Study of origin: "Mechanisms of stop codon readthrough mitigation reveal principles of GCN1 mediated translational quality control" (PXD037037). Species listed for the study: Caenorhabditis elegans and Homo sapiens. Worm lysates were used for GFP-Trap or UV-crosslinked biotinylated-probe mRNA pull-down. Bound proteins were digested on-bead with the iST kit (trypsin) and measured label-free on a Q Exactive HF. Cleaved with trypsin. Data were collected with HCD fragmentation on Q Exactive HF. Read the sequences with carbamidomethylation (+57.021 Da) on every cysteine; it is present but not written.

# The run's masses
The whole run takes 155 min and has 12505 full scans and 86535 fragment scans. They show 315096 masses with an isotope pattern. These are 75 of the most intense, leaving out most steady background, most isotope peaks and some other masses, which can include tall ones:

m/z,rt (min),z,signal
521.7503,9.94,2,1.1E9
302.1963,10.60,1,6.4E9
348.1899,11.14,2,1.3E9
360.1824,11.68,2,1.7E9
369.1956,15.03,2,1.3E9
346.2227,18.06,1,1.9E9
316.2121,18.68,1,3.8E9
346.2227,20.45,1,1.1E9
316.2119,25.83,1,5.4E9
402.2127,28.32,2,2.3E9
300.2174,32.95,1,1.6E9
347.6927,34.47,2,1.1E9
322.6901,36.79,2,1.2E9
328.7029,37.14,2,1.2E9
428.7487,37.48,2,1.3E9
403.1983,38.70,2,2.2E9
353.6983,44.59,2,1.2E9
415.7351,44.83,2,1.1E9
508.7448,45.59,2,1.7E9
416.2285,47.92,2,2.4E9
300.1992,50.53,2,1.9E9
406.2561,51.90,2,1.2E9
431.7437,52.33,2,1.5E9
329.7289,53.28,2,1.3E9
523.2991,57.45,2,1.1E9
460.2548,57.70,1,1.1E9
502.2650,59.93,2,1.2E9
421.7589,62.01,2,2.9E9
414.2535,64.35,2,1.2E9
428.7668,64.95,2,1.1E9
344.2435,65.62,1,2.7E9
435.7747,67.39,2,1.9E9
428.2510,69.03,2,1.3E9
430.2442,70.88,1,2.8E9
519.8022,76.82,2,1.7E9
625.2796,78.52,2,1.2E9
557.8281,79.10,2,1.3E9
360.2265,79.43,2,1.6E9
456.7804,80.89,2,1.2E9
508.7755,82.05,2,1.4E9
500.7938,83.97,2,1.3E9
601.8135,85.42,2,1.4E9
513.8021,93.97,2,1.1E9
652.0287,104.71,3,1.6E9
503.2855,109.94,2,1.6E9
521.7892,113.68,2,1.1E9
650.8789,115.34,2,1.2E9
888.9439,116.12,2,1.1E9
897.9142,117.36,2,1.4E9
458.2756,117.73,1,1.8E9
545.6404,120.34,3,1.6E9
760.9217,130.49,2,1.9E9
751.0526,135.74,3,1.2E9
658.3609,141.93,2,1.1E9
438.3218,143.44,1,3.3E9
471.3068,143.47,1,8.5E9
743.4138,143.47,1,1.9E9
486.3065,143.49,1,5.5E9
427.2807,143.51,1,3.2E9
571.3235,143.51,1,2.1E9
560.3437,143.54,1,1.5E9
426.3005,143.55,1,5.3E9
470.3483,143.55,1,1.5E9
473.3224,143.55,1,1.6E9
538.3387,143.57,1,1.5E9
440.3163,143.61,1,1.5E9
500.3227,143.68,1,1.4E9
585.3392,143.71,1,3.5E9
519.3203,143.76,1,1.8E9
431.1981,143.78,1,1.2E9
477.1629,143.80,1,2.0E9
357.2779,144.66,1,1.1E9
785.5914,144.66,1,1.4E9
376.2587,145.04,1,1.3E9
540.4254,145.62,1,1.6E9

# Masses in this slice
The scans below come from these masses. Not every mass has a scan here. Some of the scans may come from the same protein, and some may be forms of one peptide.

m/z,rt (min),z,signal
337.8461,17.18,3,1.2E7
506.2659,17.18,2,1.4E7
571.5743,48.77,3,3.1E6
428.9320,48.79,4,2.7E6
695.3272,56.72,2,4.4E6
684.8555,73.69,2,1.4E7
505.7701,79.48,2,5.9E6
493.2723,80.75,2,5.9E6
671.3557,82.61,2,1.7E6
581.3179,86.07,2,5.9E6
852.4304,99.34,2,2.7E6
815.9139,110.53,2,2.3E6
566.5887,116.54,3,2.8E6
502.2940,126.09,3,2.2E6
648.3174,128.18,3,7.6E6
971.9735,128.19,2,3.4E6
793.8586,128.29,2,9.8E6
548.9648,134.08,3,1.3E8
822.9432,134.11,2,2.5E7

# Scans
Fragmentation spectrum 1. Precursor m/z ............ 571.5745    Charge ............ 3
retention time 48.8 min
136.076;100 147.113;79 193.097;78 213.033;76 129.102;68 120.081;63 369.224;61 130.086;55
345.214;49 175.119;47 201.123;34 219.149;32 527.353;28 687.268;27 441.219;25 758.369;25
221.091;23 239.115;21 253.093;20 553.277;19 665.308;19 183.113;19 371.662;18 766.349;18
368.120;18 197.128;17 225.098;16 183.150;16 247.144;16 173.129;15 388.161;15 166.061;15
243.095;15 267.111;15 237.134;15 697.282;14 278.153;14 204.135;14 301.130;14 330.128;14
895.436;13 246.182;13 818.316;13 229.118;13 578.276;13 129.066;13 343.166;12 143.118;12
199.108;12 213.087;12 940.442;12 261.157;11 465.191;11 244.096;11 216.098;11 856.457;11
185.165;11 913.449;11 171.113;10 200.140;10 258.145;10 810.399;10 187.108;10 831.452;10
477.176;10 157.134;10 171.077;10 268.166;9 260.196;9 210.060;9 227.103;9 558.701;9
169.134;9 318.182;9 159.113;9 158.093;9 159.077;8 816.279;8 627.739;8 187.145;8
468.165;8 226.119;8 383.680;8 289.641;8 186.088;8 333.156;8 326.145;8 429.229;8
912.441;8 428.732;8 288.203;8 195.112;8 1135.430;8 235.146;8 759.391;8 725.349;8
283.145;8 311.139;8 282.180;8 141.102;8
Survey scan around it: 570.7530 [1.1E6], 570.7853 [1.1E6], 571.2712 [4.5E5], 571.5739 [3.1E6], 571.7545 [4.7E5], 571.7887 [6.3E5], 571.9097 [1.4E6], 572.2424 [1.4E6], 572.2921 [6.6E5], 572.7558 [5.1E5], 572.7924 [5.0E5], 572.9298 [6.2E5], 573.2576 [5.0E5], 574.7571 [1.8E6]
Possible identities:
1. GYVHDDMETSHYMK (prob. 99%)
Protein: Methionine aminopeptidase 2 (map-2, H1UBK1)
Peak labels: 129.102 y1-H2O, 130.086 y1-NH3, 136.076 imm. Y, 147.113 y1, 193.097 a2, 221.091 b2, 278.153 y2, 289.641 y4++, 326.145 int(TSH), 333.156 y5++, 368.120 int(HDD), 383.680 y6++, 388.161 int(SHY), 441.219 y3, 465.191 y11+++, 578.276 y4, 627.739 b11-H2O++, 665.308 y5, 687.268 b6, 697.282 y11++, 766.349 y6, 818.316 b7, 1135.430 b10

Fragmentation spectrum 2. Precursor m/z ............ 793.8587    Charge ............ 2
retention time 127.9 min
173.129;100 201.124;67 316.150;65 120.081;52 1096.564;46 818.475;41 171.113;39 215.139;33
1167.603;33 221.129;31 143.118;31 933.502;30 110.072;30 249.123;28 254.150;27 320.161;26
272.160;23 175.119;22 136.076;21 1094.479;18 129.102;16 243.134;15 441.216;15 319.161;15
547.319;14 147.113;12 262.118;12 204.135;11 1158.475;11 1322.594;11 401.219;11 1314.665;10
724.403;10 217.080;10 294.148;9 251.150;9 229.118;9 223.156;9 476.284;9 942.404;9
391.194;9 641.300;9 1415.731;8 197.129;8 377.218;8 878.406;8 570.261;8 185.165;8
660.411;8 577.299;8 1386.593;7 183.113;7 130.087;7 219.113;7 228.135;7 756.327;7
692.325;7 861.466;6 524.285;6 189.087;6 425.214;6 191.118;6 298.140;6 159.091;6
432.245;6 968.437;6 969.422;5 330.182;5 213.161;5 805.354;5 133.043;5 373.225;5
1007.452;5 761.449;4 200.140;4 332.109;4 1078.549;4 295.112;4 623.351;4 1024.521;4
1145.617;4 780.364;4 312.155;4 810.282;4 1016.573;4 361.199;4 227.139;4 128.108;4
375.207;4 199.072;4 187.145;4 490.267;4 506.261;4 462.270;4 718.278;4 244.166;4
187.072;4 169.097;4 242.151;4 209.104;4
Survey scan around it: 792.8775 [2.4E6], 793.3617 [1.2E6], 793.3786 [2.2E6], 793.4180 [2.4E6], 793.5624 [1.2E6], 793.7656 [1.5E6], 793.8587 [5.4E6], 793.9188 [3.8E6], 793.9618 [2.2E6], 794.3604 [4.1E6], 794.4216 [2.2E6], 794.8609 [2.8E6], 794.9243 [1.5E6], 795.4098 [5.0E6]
Possible identities:
1. TVDISEWDAEFM(ox)K (prob. 99%)
Protein: Skp1-related protein (skr-3, G5EE67)
Peak labels: 120.081 imm. F, 129.102 y1-H2O, 130.087 y1-NH3, 147.113 y1, 159.091 imm. W, 173.129 a2, 183.113 b2-H2O, 201.124 b2, 294.148 y2, 298.140 b3-H2O, 316.150 b3, 377.218 y3-CH4SO, 441.216 y3, 506.261 y4-CH4SO, 570.261 y4, 577.299 y5-CH4SO, 641.300 y5, 692.325 y6-CH4SO, 756.327 y6, 878.406 y7-CH4SO, 942.404 y7, 1007.452 y8-CH4SO, 1094.479 y9-CH4SO, 1158.475 y9, 1322.594 y11-CH4SO, 1386.593 y11

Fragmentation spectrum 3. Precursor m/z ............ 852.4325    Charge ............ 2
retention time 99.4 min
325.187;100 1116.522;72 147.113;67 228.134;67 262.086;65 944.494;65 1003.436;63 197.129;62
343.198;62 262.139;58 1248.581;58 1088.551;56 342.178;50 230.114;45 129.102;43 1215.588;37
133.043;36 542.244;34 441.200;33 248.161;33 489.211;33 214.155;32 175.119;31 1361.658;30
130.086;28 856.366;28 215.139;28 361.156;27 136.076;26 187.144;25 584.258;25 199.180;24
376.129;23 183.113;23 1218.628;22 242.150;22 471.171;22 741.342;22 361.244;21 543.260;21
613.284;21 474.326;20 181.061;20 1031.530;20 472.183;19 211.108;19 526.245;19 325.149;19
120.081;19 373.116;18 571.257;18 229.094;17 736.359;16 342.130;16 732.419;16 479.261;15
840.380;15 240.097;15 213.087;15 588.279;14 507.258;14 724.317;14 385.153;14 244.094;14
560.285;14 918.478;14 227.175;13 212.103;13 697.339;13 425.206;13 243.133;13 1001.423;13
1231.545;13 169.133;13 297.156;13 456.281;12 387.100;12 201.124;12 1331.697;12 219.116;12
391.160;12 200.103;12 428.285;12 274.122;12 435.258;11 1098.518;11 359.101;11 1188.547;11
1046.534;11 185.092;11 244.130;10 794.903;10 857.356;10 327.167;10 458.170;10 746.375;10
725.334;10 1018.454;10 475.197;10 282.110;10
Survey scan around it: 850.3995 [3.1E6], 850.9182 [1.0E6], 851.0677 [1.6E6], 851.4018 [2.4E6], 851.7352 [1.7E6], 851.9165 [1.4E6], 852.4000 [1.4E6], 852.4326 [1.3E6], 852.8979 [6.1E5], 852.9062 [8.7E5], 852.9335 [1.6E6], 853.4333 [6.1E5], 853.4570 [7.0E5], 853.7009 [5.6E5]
Possible identities:
1. ITQLCGSPDEELLTK (prob. 99%)
Protein: Mitogen-activated protein kinase pmk-3 (pmk-3, O44514)
Peak labels: 129.102 y1-H2O, 130.086 y1-NH3, 133.043 imm. C(cam), 147.113 y1, 187.144 a2, 197.129 b2-H2O, 215.139 b2, 248.161 y2, 325.187 b3-H2O, 342.130 int(PDE), 343.198 b3, 361.244 y3, 428.285 a4, 456.281 b4, 471.171 int(PDEE), 474.326 y4, 507.258 y9-H2O++, 584.258 int(PDEEL), 697.339 int(PDEELL), 732.419 y6, 736.359 y13-H2O++, 840.380 b8-NH3, 944.494 y8, 1031.530 y9, 1088.551 y10, 1231.545 y11-NH3, 1248.581 y11, 1361.658 y12

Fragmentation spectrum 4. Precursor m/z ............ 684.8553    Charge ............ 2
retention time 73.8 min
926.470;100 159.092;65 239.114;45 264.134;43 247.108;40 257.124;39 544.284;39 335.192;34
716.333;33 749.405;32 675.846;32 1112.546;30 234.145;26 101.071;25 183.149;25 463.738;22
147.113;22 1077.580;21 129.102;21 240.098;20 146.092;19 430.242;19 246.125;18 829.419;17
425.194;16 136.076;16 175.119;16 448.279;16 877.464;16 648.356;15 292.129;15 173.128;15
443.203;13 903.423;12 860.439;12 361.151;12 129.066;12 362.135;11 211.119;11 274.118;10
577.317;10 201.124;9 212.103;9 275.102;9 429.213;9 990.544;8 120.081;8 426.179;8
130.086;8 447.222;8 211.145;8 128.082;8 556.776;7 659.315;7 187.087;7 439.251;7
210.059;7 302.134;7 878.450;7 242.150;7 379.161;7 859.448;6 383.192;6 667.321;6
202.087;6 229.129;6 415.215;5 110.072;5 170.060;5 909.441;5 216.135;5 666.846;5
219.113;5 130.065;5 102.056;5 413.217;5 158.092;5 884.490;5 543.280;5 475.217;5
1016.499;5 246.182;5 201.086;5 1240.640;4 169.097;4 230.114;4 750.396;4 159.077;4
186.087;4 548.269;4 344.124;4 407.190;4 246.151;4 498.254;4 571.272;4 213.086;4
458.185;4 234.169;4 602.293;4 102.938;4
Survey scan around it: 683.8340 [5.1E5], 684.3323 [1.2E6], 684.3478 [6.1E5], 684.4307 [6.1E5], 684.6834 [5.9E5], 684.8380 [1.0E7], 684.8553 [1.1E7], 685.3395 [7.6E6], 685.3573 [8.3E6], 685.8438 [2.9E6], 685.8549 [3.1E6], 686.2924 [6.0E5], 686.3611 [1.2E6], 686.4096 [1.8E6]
Possible identities:
1. QYSLQTAEITSK (prob. 99%)
Protein: t-SNARE coiled-coil homology domain-containing protein (vti-1, O18230)
Peak labels: 101.071 a1, 102.056 imm. E, 129.102 y1-H2O, 130.086 y1-NH3, 136.076 imm. Y, 147.113 y1, 216.135 y2-H2O, 234.145 y2, 264.134 a2, 274.118 b2-H2O, 275.102 b2-NH3, 292.129 b2, 302.134 int(TAE), 335.192 y3, 361.151 b3-H2O, 362.135 b3-NH3, 379.161 b3, 415.215 int(TAEI), 448.279 y4, 475.217 b4-NH3, 577.317 y5, 602.293 b5-H2O, 648.356 y6, 675.846 prec-H2O++, 749.405 y7, 859.448 y8-H2O, 860.439 y8-NH3, 877.464 y8, 903.423 b8-H2O, 990.544 y9, 1016.499 b9-H2O, 1077.580 y10, 1240.640 y11
Likely also present: QQWPIGDNPSAR (2+), giving 175.119 y1, 257.124 b2, 430.242 y4, 443.203 b3, 544.284 y5, 659.315 y6, 716.333 y7, 829.419 y8, 926.470 y9, 1112.546 y10

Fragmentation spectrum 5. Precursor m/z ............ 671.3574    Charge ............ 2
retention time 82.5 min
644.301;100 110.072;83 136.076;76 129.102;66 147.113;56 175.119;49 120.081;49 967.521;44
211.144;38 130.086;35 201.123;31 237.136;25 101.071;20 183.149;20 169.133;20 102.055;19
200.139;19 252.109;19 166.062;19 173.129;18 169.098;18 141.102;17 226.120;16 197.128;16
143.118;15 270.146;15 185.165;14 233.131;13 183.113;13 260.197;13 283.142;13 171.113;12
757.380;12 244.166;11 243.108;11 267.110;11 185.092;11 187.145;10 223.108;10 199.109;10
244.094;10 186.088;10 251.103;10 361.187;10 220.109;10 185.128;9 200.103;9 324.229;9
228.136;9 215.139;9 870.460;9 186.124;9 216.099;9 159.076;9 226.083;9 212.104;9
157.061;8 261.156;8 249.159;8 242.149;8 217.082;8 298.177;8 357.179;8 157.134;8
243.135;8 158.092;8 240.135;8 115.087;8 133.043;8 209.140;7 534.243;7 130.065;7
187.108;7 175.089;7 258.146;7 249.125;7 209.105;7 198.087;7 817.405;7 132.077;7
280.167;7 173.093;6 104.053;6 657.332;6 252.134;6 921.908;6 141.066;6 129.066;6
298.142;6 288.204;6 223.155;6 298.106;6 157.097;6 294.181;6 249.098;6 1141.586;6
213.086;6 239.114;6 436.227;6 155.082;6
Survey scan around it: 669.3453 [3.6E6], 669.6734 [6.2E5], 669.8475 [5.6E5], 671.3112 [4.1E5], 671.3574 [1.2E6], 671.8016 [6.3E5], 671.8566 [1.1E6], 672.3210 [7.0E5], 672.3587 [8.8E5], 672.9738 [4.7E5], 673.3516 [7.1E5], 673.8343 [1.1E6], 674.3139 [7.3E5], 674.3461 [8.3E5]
Possible identities:
1. LSSSPLIPGEADR (prob. 99%)
Protein: Mitogen-activated protein kinase pmk-3 (pmk-3, O44514)
Peak labels: 102.055 imm. E, 158.092 y1-NH3, 173.129 a2, 175.119 y1, 183.113 b2-H2O, 201.123 b2, 270.146 b3-H2O, 280.167 int(SPL-H2O), 298.177 int(SPL), 324.229 int(PLI), 357.179 b4-H2O, 361.187 y3, 644.301 y6, 757.380 y7, 967.521 y9, 1141.586 y11

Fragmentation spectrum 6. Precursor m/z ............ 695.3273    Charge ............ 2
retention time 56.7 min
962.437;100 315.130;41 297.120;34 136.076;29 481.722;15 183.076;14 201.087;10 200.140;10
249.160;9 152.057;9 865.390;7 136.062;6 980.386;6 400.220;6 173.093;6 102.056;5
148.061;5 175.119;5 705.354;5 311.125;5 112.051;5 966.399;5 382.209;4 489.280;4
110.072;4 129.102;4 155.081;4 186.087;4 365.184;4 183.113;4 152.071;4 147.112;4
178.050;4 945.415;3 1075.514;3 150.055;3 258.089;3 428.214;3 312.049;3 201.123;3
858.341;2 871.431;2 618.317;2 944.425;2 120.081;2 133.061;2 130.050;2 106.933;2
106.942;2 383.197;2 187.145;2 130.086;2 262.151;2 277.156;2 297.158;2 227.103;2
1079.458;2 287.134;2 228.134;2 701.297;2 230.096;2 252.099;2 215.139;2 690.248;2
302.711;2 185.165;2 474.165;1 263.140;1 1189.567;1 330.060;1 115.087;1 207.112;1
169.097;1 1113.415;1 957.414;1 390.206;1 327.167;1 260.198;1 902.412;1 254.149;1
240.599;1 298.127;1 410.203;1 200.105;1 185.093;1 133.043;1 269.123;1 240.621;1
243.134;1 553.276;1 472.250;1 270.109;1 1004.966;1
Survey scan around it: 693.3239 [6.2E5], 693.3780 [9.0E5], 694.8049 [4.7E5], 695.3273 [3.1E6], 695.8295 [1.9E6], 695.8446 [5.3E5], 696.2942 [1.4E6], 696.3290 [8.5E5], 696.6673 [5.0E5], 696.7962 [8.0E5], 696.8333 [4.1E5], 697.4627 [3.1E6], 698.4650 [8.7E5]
Possible identities:
1. EANIPCSENLSR (prob. 99%)
Protein: Uridine and thymidine phosphorylase (upp-1, Q23588)
Peak labels: 102.056 a1, 133.043 imm. C(cam), 173.093 a2, 175.119 y1, 183.076 b2-H2O, 183.113 int(LS-H2O), 186.087 int(AN), 200.140 int(NI-CO), 201.087 b2, 201.123 int(LS), 228.134 int(NI), 230.096 int(PC-CO), 258.089 int(PC), 262.151 y2, 287.134 a3, 297.120 b3-H2O, 315.130 b3, 400.220 a4, 410.203 b4-H2O, 428.214 b4, 472.250 y4-NH3, 474.165 int(PCSE), 481.722 y8++, 489.280 y4, 618.317 y5, 701.297 int(PCSENL), 705.354 y6, 865.390 y7, 944.425 y8-H2O, 945.415 y8-NH3, 962.437 y8, 1075.514 y9, 1189.567 y10

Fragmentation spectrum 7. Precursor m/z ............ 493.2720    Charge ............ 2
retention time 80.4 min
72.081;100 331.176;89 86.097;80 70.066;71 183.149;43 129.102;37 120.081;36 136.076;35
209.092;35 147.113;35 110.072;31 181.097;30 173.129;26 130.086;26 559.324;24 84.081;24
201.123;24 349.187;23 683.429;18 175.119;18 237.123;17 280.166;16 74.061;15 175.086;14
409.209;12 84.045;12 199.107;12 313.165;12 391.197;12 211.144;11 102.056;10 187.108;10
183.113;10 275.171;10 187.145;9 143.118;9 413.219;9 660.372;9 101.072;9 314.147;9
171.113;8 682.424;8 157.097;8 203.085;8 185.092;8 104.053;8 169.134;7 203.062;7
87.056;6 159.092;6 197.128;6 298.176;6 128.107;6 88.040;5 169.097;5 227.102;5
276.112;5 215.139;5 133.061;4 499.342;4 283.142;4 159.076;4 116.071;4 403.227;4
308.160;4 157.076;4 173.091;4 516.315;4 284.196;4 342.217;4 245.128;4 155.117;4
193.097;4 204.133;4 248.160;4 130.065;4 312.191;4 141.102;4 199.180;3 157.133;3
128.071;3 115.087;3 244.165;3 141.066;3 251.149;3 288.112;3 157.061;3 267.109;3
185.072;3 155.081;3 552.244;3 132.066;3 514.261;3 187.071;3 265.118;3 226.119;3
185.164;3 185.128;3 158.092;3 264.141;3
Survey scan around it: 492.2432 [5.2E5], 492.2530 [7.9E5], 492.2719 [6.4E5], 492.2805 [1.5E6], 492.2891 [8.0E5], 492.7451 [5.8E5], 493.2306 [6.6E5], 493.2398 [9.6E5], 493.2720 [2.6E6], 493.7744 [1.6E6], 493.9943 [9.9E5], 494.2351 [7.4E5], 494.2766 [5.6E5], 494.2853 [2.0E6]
Possible identities: unidentified

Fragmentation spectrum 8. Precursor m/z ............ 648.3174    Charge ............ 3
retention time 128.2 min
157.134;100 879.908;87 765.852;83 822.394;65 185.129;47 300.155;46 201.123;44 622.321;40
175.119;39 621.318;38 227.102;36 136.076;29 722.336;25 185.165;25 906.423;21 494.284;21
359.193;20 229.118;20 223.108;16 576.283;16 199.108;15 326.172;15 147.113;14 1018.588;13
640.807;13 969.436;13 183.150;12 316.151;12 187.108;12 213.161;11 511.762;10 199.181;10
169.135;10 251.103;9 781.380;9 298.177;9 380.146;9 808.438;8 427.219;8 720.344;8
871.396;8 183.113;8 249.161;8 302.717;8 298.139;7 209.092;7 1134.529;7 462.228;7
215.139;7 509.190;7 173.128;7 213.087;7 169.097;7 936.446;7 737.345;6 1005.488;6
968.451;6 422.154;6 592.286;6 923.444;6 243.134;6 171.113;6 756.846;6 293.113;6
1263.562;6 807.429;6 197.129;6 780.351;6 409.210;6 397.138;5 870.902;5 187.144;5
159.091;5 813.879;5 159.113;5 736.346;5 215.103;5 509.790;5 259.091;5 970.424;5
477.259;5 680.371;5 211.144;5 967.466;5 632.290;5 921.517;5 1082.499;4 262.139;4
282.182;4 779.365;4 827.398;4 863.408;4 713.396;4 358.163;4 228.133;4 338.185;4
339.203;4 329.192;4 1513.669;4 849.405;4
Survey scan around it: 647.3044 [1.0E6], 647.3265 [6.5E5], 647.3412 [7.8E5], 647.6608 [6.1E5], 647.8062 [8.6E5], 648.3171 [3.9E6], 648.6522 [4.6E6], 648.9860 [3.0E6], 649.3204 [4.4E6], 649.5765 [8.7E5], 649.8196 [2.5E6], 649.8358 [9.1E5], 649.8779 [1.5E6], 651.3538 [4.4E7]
Possible identities:
1. ALDISYEEVWQDYRR (prob. 99%)
Protein: Methionine aminopeptidase 2 (map-2, H1UBK1)
Peak labels: 136.076 imm. Y, 157.134 a2, 159.091 imm. W, 173.128 int(IS-CO), 175.119 y1, 183.113 int(IS-H2O), 185.129 b2, 201.123 int(IS), 223.108 int(SY-CO), 229.118 int(LD), 251.103 int(SY), 259.091 int(EE), 293.113 int(YE), 298.139 int(DIS-H2O), 300.155 b3, 316.151 int(DIS), 358.163 int(EEV), 380.146 int(SYE), 422.154 int(YEE), 462.228 y6++, 477.259 y3-NH3, 494.284 y3, 509.190 int(SYEE), 511.762 y7++, 576.283 y8++, 592.286 y4-NH3, 632.290 y9-NH3++, 640.807 y9++, 720.344 y5-NH3, 722.336 y10++, 756.846 y11-H2O++, 765.852 y11++, 813.879 y12-NH3++, 822.394 y12++, 870.902 y13-H2O++, 871.396 y13-NH3++, 879.908 y13++, 906.423 y6-NH3, 923.444 y6, 936.446 y14++, 1005.488 y7-NH3, 1134.529 y8-NH3, 1513.669 y11-NH3

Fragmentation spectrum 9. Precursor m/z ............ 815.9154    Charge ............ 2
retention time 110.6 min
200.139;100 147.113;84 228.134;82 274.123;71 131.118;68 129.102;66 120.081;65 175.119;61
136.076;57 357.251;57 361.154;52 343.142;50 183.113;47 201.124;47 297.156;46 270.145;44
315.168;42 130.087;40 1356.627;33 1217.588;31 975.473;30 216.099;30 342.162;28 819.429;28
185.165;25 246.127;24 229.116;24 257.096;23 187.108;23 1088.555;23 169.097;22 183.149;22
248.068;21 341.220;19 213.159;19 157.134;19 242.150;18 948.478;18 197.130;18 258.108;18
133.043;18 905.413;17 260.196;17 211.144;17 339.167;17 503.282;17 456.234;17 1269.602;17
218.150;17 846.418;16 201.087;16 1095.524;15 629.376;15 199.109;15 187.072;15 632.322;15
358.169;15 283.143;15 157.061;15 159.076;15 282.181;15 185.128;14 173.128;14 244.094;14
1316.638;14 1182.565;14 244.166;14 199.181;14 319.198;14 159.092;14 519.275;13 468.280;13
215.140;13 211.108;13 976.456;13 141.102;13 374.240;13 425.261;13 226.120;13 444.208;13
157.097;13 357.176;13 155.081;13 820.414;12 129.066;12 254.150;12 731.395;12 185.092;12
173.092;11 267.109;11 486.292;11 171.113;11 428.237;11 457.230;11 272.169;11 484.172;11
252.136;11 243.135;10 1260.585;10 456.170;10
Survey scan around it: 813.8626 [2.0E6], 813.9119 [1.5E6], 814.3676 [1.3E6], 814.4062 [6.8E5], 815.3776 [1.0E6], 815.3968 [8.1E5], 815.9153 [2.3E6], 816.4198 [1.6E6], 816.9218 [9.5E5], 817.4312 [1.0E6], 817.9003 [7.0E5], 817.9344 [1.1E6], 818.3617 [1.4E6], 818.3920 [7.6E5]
Possible identities:
1. VSQVEIEDVEENLK (prob. 99%)
Protein: Vacuolar fusion protein MON1 homolog (sand-1, Q9BI89)
Peak labels: 129.102 y1-H2O, 130.087 y1-NH3, 147.113 y1, 169.097 b2-H2O, 187.108 b2, 260.196 y2, 297.156 b3-H2O, 315.168 b3, 374.240 y3, 503.282 y4, 632.322 y5, 731.395 y6, 846.418 y7, 975.473 y8, 1088.555 y9, 1217.588 y10, 1316.638 y11

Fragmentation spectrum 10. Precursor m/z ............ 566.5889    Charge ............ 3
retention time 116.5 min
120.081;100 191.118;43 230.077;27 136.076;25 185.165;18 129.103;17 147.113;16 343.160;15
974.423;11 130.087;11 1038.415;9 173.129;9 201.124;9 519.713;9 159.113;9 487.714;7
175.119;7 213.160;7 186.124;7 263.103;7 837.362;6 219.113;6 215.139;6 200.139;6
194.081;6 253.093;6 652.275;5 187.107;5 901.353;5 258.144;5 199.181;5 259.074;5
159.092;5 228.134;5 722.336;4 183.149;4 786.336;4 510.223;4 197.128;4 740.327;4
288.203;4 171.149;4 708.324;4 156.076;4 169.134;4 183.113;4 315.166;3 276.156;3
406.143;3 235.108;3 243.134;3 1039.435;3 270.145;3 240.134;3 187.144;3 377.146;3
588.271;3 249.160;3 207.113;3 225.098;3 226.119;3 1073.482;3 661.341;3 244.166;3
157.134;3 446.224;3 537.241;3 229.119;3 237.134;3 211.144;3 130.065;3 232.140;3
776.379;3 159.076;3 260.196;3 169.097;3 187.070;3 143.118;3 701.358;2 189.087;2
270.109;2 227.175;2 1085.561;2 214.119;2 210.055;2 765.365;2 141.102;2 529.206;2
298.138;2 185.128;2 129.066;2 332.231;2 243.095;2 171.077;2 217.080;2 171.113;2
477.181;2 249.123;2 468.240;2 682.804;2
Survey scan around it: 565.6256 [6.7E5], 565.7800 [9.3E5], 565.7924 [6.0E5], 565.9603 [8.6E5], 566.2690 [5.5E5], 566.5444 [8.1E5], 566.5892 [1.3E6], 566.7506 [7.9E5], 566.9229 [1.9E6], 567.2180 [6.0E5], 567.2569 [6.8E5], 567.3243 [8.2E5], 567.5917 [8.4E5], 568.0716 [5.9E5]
Possible identities:
1. AFDNLVHDFESM(ox)EK (prob. 99%)
Protein: SSD domain-containing protein (ptr-21, Q9N2Z6)
Peak labels: 120.081 imm. F, 129.103 y1-H2O, 130.087 y1-NH3, 147.113 y1, 191.118 a2, 219.113 b2, 258.144 y2-H2O, 276.156 y2, 343.160 int(DNL), 377.146 int(FDN), 446.224 y4-CH4SO, 487.714 y8-CH4SO++, 510.223 y4, 519.713 y8++, 529.206 int(HDFE), 682.804 y11++, 708.324 y12-CH4SO++, 722.336 y6-CH4SO, 740.327 y12++, 786.336 y6, 837.362 y7-CH4SO, 901.353 y7, 974.423 y8-CH4SO, 1038.415 y8

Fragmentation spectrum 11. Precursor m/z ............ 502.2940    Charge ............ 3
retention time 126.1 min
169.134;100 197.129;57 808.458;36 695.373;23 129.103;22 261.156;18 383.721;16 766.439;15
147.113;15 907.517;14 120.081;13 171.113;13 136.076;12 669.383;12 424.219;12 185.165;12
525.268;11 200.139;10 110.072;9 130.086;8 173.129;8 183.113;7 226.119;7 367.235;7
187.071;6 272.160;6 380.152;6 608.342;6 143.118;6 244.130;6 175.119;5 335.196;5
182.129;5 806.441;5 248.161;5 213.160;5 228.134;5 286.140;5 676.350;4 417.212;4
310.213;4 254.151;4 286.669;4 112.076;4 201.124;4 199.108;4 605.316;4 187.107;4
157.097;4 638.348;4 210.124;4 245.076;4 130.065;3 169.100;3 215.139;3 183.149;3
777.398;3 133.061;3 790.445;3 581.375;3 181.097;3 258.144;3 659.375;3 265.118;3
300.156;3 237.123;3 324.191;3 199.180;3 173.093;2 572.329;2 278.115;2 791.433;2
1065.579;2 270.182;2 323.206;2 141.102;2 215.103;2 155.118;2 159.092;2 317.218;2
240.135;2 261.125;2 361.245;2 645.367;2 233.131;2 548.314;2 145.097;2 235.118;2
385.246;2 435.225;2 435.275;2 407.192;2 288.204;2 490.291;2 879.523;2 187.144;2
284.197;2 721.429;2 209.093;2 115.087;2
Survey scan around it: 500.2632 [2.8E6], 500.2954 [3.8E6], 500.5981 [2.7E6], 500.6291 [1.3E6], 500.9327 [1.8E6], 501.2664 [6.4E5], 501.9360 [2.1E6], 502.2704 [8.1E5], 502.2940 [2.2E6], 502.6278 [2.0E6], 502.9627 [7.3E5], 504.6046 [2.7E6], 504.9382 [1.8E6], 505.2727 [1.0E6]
Possible identities:
1. QVLVGELPPHFLR (prob. 99%)
Protein: CUE domain-containing protein (tli-1, Q93565)
Peak labels: 110.072 imm. H, 120.081 imm. F, 175.119 y1, 200.139 a2, 210.124 b2-H2O, 228.134 b2, 286.669 y4++, 288.204 y2, 323.206 b3-H2O, 324.191 b3-NH3, 335.196 y5++, 383.721 y6++, 435.275 y3, 572.329 y4, 608.342 b6-H2O, 669.383 y5, 721.429 b7-H2O, 766.439 y6, 879.523 y7, 1065.579 y9

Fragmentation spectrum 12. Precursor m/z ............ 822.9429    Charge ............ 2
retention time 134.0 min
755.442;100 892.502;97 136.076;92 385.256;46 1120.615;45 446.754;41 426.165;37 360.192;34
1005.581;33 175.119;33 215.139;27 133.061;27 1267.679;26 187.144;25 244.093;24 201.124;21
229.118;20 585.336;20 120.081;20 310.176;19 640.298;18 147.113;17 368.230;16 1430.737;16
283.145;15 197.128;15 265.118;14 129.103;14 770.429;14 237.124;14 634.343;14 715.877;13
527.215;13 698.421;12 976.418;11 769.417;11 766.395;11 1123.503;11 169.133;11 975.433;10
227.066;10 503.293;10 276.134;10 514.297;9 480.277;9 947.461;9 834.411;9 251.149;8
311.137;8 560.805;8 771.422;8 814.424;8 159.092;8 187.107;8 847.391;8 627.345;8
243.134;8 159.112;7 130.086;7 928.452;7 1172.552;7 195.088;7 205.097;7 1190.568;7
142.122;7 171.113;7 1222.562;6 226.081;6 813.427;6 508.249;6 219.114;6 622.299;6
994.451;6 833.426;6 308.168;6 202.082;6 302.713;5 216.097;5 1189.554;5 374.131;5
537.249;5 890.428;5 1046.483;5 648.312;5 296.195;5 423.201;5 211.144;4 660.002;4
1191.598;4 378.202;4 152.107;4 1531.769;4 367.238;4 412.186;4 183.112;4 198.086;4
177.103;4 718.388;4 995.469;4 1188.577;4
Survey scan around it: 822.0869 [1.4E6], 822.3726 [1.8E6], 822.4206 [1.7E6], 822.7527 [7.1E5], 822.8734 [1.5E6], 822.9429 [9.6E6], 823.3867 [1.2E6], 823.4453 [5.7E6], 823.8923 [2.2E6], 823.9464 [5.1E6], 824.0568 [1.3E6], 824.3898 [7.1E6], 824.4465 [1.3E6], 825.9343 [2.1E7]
Possible identities:
1. LTYFDIHGLAEPIR (prob. 99%)
Protein: Glutathione S-transferase P (gst-1, P10299)
Peak labels: 120.081 imm. F, 136.076 imm. Y, 171.113 int(GL), 175.119 y1, 187.144 a2, 195.088 int(HG), 197.128 b2-H2O, 201.124 int(DI-CO), 211.144 int(PI), 215.139 b2, 229.118 int(DI), 237.124 int(TY-CO), 251.149 int(IH), 265.118 int(TY), 283.145 int(YF-CO), 311.137 int(YF), 360.192 b3-H2O, 368.230 y3-NH3, 378.202 b3, 385.256 y3, 412.186 int(TYF), 423.201 int(DIHG), 426.165 int(YFD), 446.754 y8++, 503.293 y9++, 514.297 y4, 527.215 int(TYFD), 560.805 y10++, 585.336 y5, 634.343 y11++, 640.298 b5, 698.421 y6, 715.877 y12++, 755.442 y7, 766.395 y13++, 814.424 prec-NH3++, 890.428 b7, 892.502 y8, 947.461 b8, 1005.581 y9, 1120.615 y10, 1267.679 y11, 1430.737 y12, 1531.769 y13

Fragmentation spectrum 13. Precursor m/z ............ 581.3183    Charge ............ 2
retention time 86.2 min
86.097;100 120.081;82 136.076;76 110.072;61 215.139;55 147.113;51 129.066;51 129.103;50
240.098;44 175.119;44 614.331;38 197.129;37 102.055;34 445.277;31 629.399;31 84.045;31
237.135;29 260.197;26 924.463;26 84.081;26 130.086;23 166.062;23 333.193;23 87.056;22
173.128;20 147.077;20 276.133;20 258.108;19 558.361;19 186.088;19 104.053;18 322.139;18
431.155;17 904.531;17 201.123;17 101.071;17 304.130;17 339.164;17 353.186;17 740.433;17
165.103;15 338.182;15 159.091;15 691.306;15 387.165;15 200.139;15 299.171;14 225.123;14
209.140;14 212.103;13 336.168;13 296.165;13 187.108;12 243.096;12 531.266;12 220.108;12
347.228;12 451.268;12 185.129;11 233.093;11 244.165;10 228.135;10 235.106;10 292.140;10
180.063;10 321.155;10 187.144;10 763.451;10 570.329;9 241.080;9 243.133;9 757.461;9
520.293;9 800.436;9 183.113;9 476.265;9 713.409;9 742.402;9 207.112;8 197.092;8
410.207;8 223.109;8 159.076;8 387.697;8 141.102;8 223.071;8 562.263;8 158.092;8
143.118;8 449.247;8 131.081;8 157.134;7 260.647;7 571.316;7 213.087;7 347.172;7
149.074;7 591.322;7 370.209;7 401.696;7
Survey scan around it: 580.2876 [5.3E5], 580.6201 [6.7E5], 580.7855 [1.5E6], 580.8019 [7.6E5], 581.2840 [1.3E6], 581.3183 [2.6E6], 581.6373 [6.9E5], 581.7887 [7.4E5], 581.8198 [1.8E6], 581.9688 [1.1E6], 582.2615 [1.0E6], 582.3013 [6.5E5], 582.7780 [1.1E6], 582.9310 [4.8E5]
Possible identities:
1. EQFQALGQLK (prob. 99%)
Protein: SXP/RAL-2 family protein Ani s 5-like cation-binding domain-containing protein (srlf-30, Q23545)
Peak labels: 84.045 imm. E-H2O, 84.081 imm. K-NH3, 86.097 imm. L/I, 101.071 imm. Q, 102.055 a1, 120.081 imm. F, 129.103 y1-H2O, 130.086 y1-NH3, 147.113 y1, 240.098 b2-H2O, 241.080 b2-NH3, 258.108 b2, 260.197 y2, 299.171 int(LGQ), 347.172 int(FQA), 370.209 int(QALG), 387.165 b3-H2O, 445.277 y4, 558.361 y5, 629.399 y6, 740.433 y7-NH3, 757.461 y7, 904.531 y8

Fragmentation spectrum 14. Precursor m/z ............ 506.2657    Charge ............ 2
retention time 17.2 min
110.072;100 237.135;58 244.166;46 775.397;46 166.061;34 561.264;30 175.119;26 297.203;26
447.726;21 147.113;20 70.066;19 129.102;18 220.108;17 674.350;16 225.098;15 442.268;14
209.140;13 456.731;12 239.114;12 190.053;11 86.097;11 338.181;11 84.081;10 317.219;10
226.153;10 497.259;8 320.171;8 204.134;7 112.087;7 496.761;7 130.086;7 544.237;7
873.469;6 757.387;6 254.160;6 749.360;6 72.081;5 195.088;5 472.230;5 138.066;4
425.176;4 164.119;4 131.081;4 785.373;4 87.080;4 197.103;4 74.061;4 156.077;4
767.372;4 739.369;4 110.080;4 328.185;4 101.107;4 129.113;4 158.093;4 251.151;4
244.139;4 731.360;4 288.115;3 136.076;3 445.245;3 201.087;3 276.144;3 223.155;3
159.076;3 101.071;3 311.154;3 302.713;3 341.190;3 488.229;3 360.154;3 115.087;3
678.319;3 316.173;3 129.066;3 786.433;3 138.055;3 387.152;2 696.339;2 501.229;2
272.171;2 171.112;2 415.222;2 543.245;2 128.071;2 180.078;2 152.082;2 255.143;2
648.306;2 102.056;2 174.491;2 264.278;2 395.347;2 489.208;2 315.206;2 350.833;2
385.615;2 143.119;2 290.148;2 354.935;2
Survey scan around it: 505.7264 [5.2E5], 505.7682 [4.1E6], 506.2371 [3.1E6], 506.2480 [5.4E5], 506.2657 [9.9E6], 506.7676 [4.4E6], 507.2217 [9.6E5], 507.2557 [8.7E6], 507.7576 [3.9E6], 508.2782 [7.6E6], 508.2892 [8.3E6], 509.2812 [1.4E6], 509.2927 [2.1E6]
Possible identities:
1. VHTLPSSDR (prob. 99%)
Protein: t-SNARE coiled-coil homology domain-containing protein (vti-1, O18230)
Peak labels: 70.066 imm. P, 72.081 imm. V, 74.061 imm. T, 86.097 imm. L/I, 110.072 imm. H, 112.087 imm. R-NH3, 129.113 imm. R, 158.093 y1-NH3, 175.119 y1, 209.140 a2, 237.135 b2, 239.114 int(HT), 290.148 y2, 320.171 b3-H2O, 338.181 b3, 360.154 y3-NH3, 387.152 int(PSSD), 447.726 y8-H2O++, 456.731 y8++, 497.259 prec-H2O++, 544.237 y5-NH3, 561.264 y5, 674.350 y6, 757.387 y7-H2O, 775.397 y7

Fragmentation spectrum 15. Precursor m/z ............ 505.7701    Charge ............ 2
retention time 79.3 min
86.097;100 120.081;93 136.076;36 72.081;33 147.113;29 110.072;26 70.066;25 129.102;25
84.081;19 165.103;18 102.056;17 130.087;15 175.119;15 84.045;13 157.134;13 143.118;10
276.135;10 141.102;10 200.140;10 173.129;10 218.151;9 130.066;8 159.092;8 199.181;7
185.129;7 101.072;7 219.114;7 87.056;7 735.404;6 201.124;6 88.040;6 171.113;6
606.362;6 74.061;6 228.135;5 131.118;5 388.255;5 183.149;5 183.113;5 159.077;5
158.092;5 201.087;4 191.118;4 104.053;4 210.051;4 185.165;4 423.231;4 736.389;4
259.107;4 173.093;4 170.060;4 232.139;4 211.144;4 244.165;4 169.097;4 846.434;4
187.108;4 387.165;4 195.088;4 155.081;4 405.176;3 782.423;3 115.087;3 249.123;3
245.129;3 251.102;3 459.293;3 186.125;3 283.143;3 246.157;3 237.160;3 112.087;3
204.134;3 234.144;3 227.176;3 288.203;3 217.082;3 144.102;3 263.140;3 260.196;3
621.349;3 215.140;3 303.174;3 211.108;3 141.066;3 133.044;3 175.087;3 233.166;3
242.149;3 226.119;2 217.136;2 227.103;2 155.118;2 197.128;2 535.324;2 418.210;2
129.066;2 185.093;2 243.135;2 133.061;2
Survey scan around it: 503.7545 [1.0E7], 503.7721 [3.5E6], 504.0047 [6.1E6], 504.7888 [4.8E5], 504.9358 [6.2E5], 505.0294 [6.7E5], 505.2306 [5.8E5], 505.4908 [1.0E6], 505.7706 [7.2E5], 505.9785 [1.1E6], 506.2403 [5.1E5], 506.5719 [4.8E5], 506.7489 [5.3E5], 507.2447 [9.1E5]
Possible identities:
1. FQEFAGIAK (prob. 99%)
Protein: Matrix metalloproteinase-C (zmp-3, G5EBU3)
Peak labels: 84.045 imm. E-H2O, 84.081 imm. K-NH3, 86.097 imm. L/I, 101.072 imm. Q, 102.056 imm. E, 120.081 imm. F, 129.102 y1-H2O, 130.087 y1-NH3, 147.113 y1, 200.140 y2-H2O, 201.124 y2-NH3, 218.151 y2, 242.149 int(AGI), 259.107 b2-NH3, 276.135 b2, 387.165 b3-H2O, 388.255 y4, 405.176 b3, 423.231 y8-H2O++, 459.293 y5, 606.362 y6, 735.404 y7, 846.434 y8-NH3

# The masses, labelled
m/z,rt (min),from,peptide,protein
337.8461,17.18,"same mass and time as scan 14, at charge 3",VHTLPSSDR,vti-1
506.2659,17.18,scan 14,VHTLPSSDR,vti-1
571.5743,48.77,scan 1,GYVHDDMETSHYMK,map-2
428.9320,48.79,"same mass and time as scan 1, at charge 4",GYVHDDMETSHYMK,map-2
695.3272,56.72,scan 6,EANIPCSENLSR,upp-1
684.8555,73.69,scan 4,QYSLQTAEITSK,vti-1
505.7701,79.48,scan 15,FQEFAGIAK,zmp-3
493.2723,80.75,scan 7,unknown,-
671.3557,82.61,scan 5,LSSSPLIPGEADR,pmk-3
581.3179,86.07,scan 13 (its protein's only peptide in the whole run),EQFQALGQLK,srlf-30 (rests on one peptide)
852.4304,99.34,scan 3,ITQLCGSPDEELLTK,pmk-3
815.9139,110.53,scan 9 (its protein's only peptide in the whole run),VSQVEIEDVEENLK,sand-1 (rests on one peptide)
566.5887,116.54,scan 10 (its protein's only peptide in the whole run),AFDNLVHDFESM(ox)EK,ptr-21 (rests on one peptide)
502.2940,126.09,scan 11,QVLVGELPPHFLR,tli-1
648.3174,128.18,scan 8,ALDISYEEVWQDYRR,map-2
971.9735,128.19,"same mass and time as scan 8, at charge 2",ALDISYEEVWQDYRR,map-2
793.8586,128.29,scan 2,TVDISEWDAEFM(ox)K,skr-3
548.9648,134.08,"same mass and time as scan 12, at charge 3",LTYFDIHGLAEPIR,gst-1
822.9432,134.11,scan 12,LTYFDIHGLAEPIR,gst-1

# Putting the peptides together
- Scans 1 and 8: 2 peptides of Methionine aminopeptidase 2 (map-2, H1UBK1). These scans cover residues 145-159 and 360-373 of its 468 residues.
- Scans 3 and 5: 2 peptides of Mitogen-activated protein kinase pmk-3 (pmk-3, O44514). These scans cover residues 341-355 and 462-474 of its 474 residues.
- Scans 4 and 14: 2 peptides of t-SNARE coiled-coil homology domain-containing protein (vti-1, O18230). These scans cover residues 17-28 and 32-40 of its 224 residues.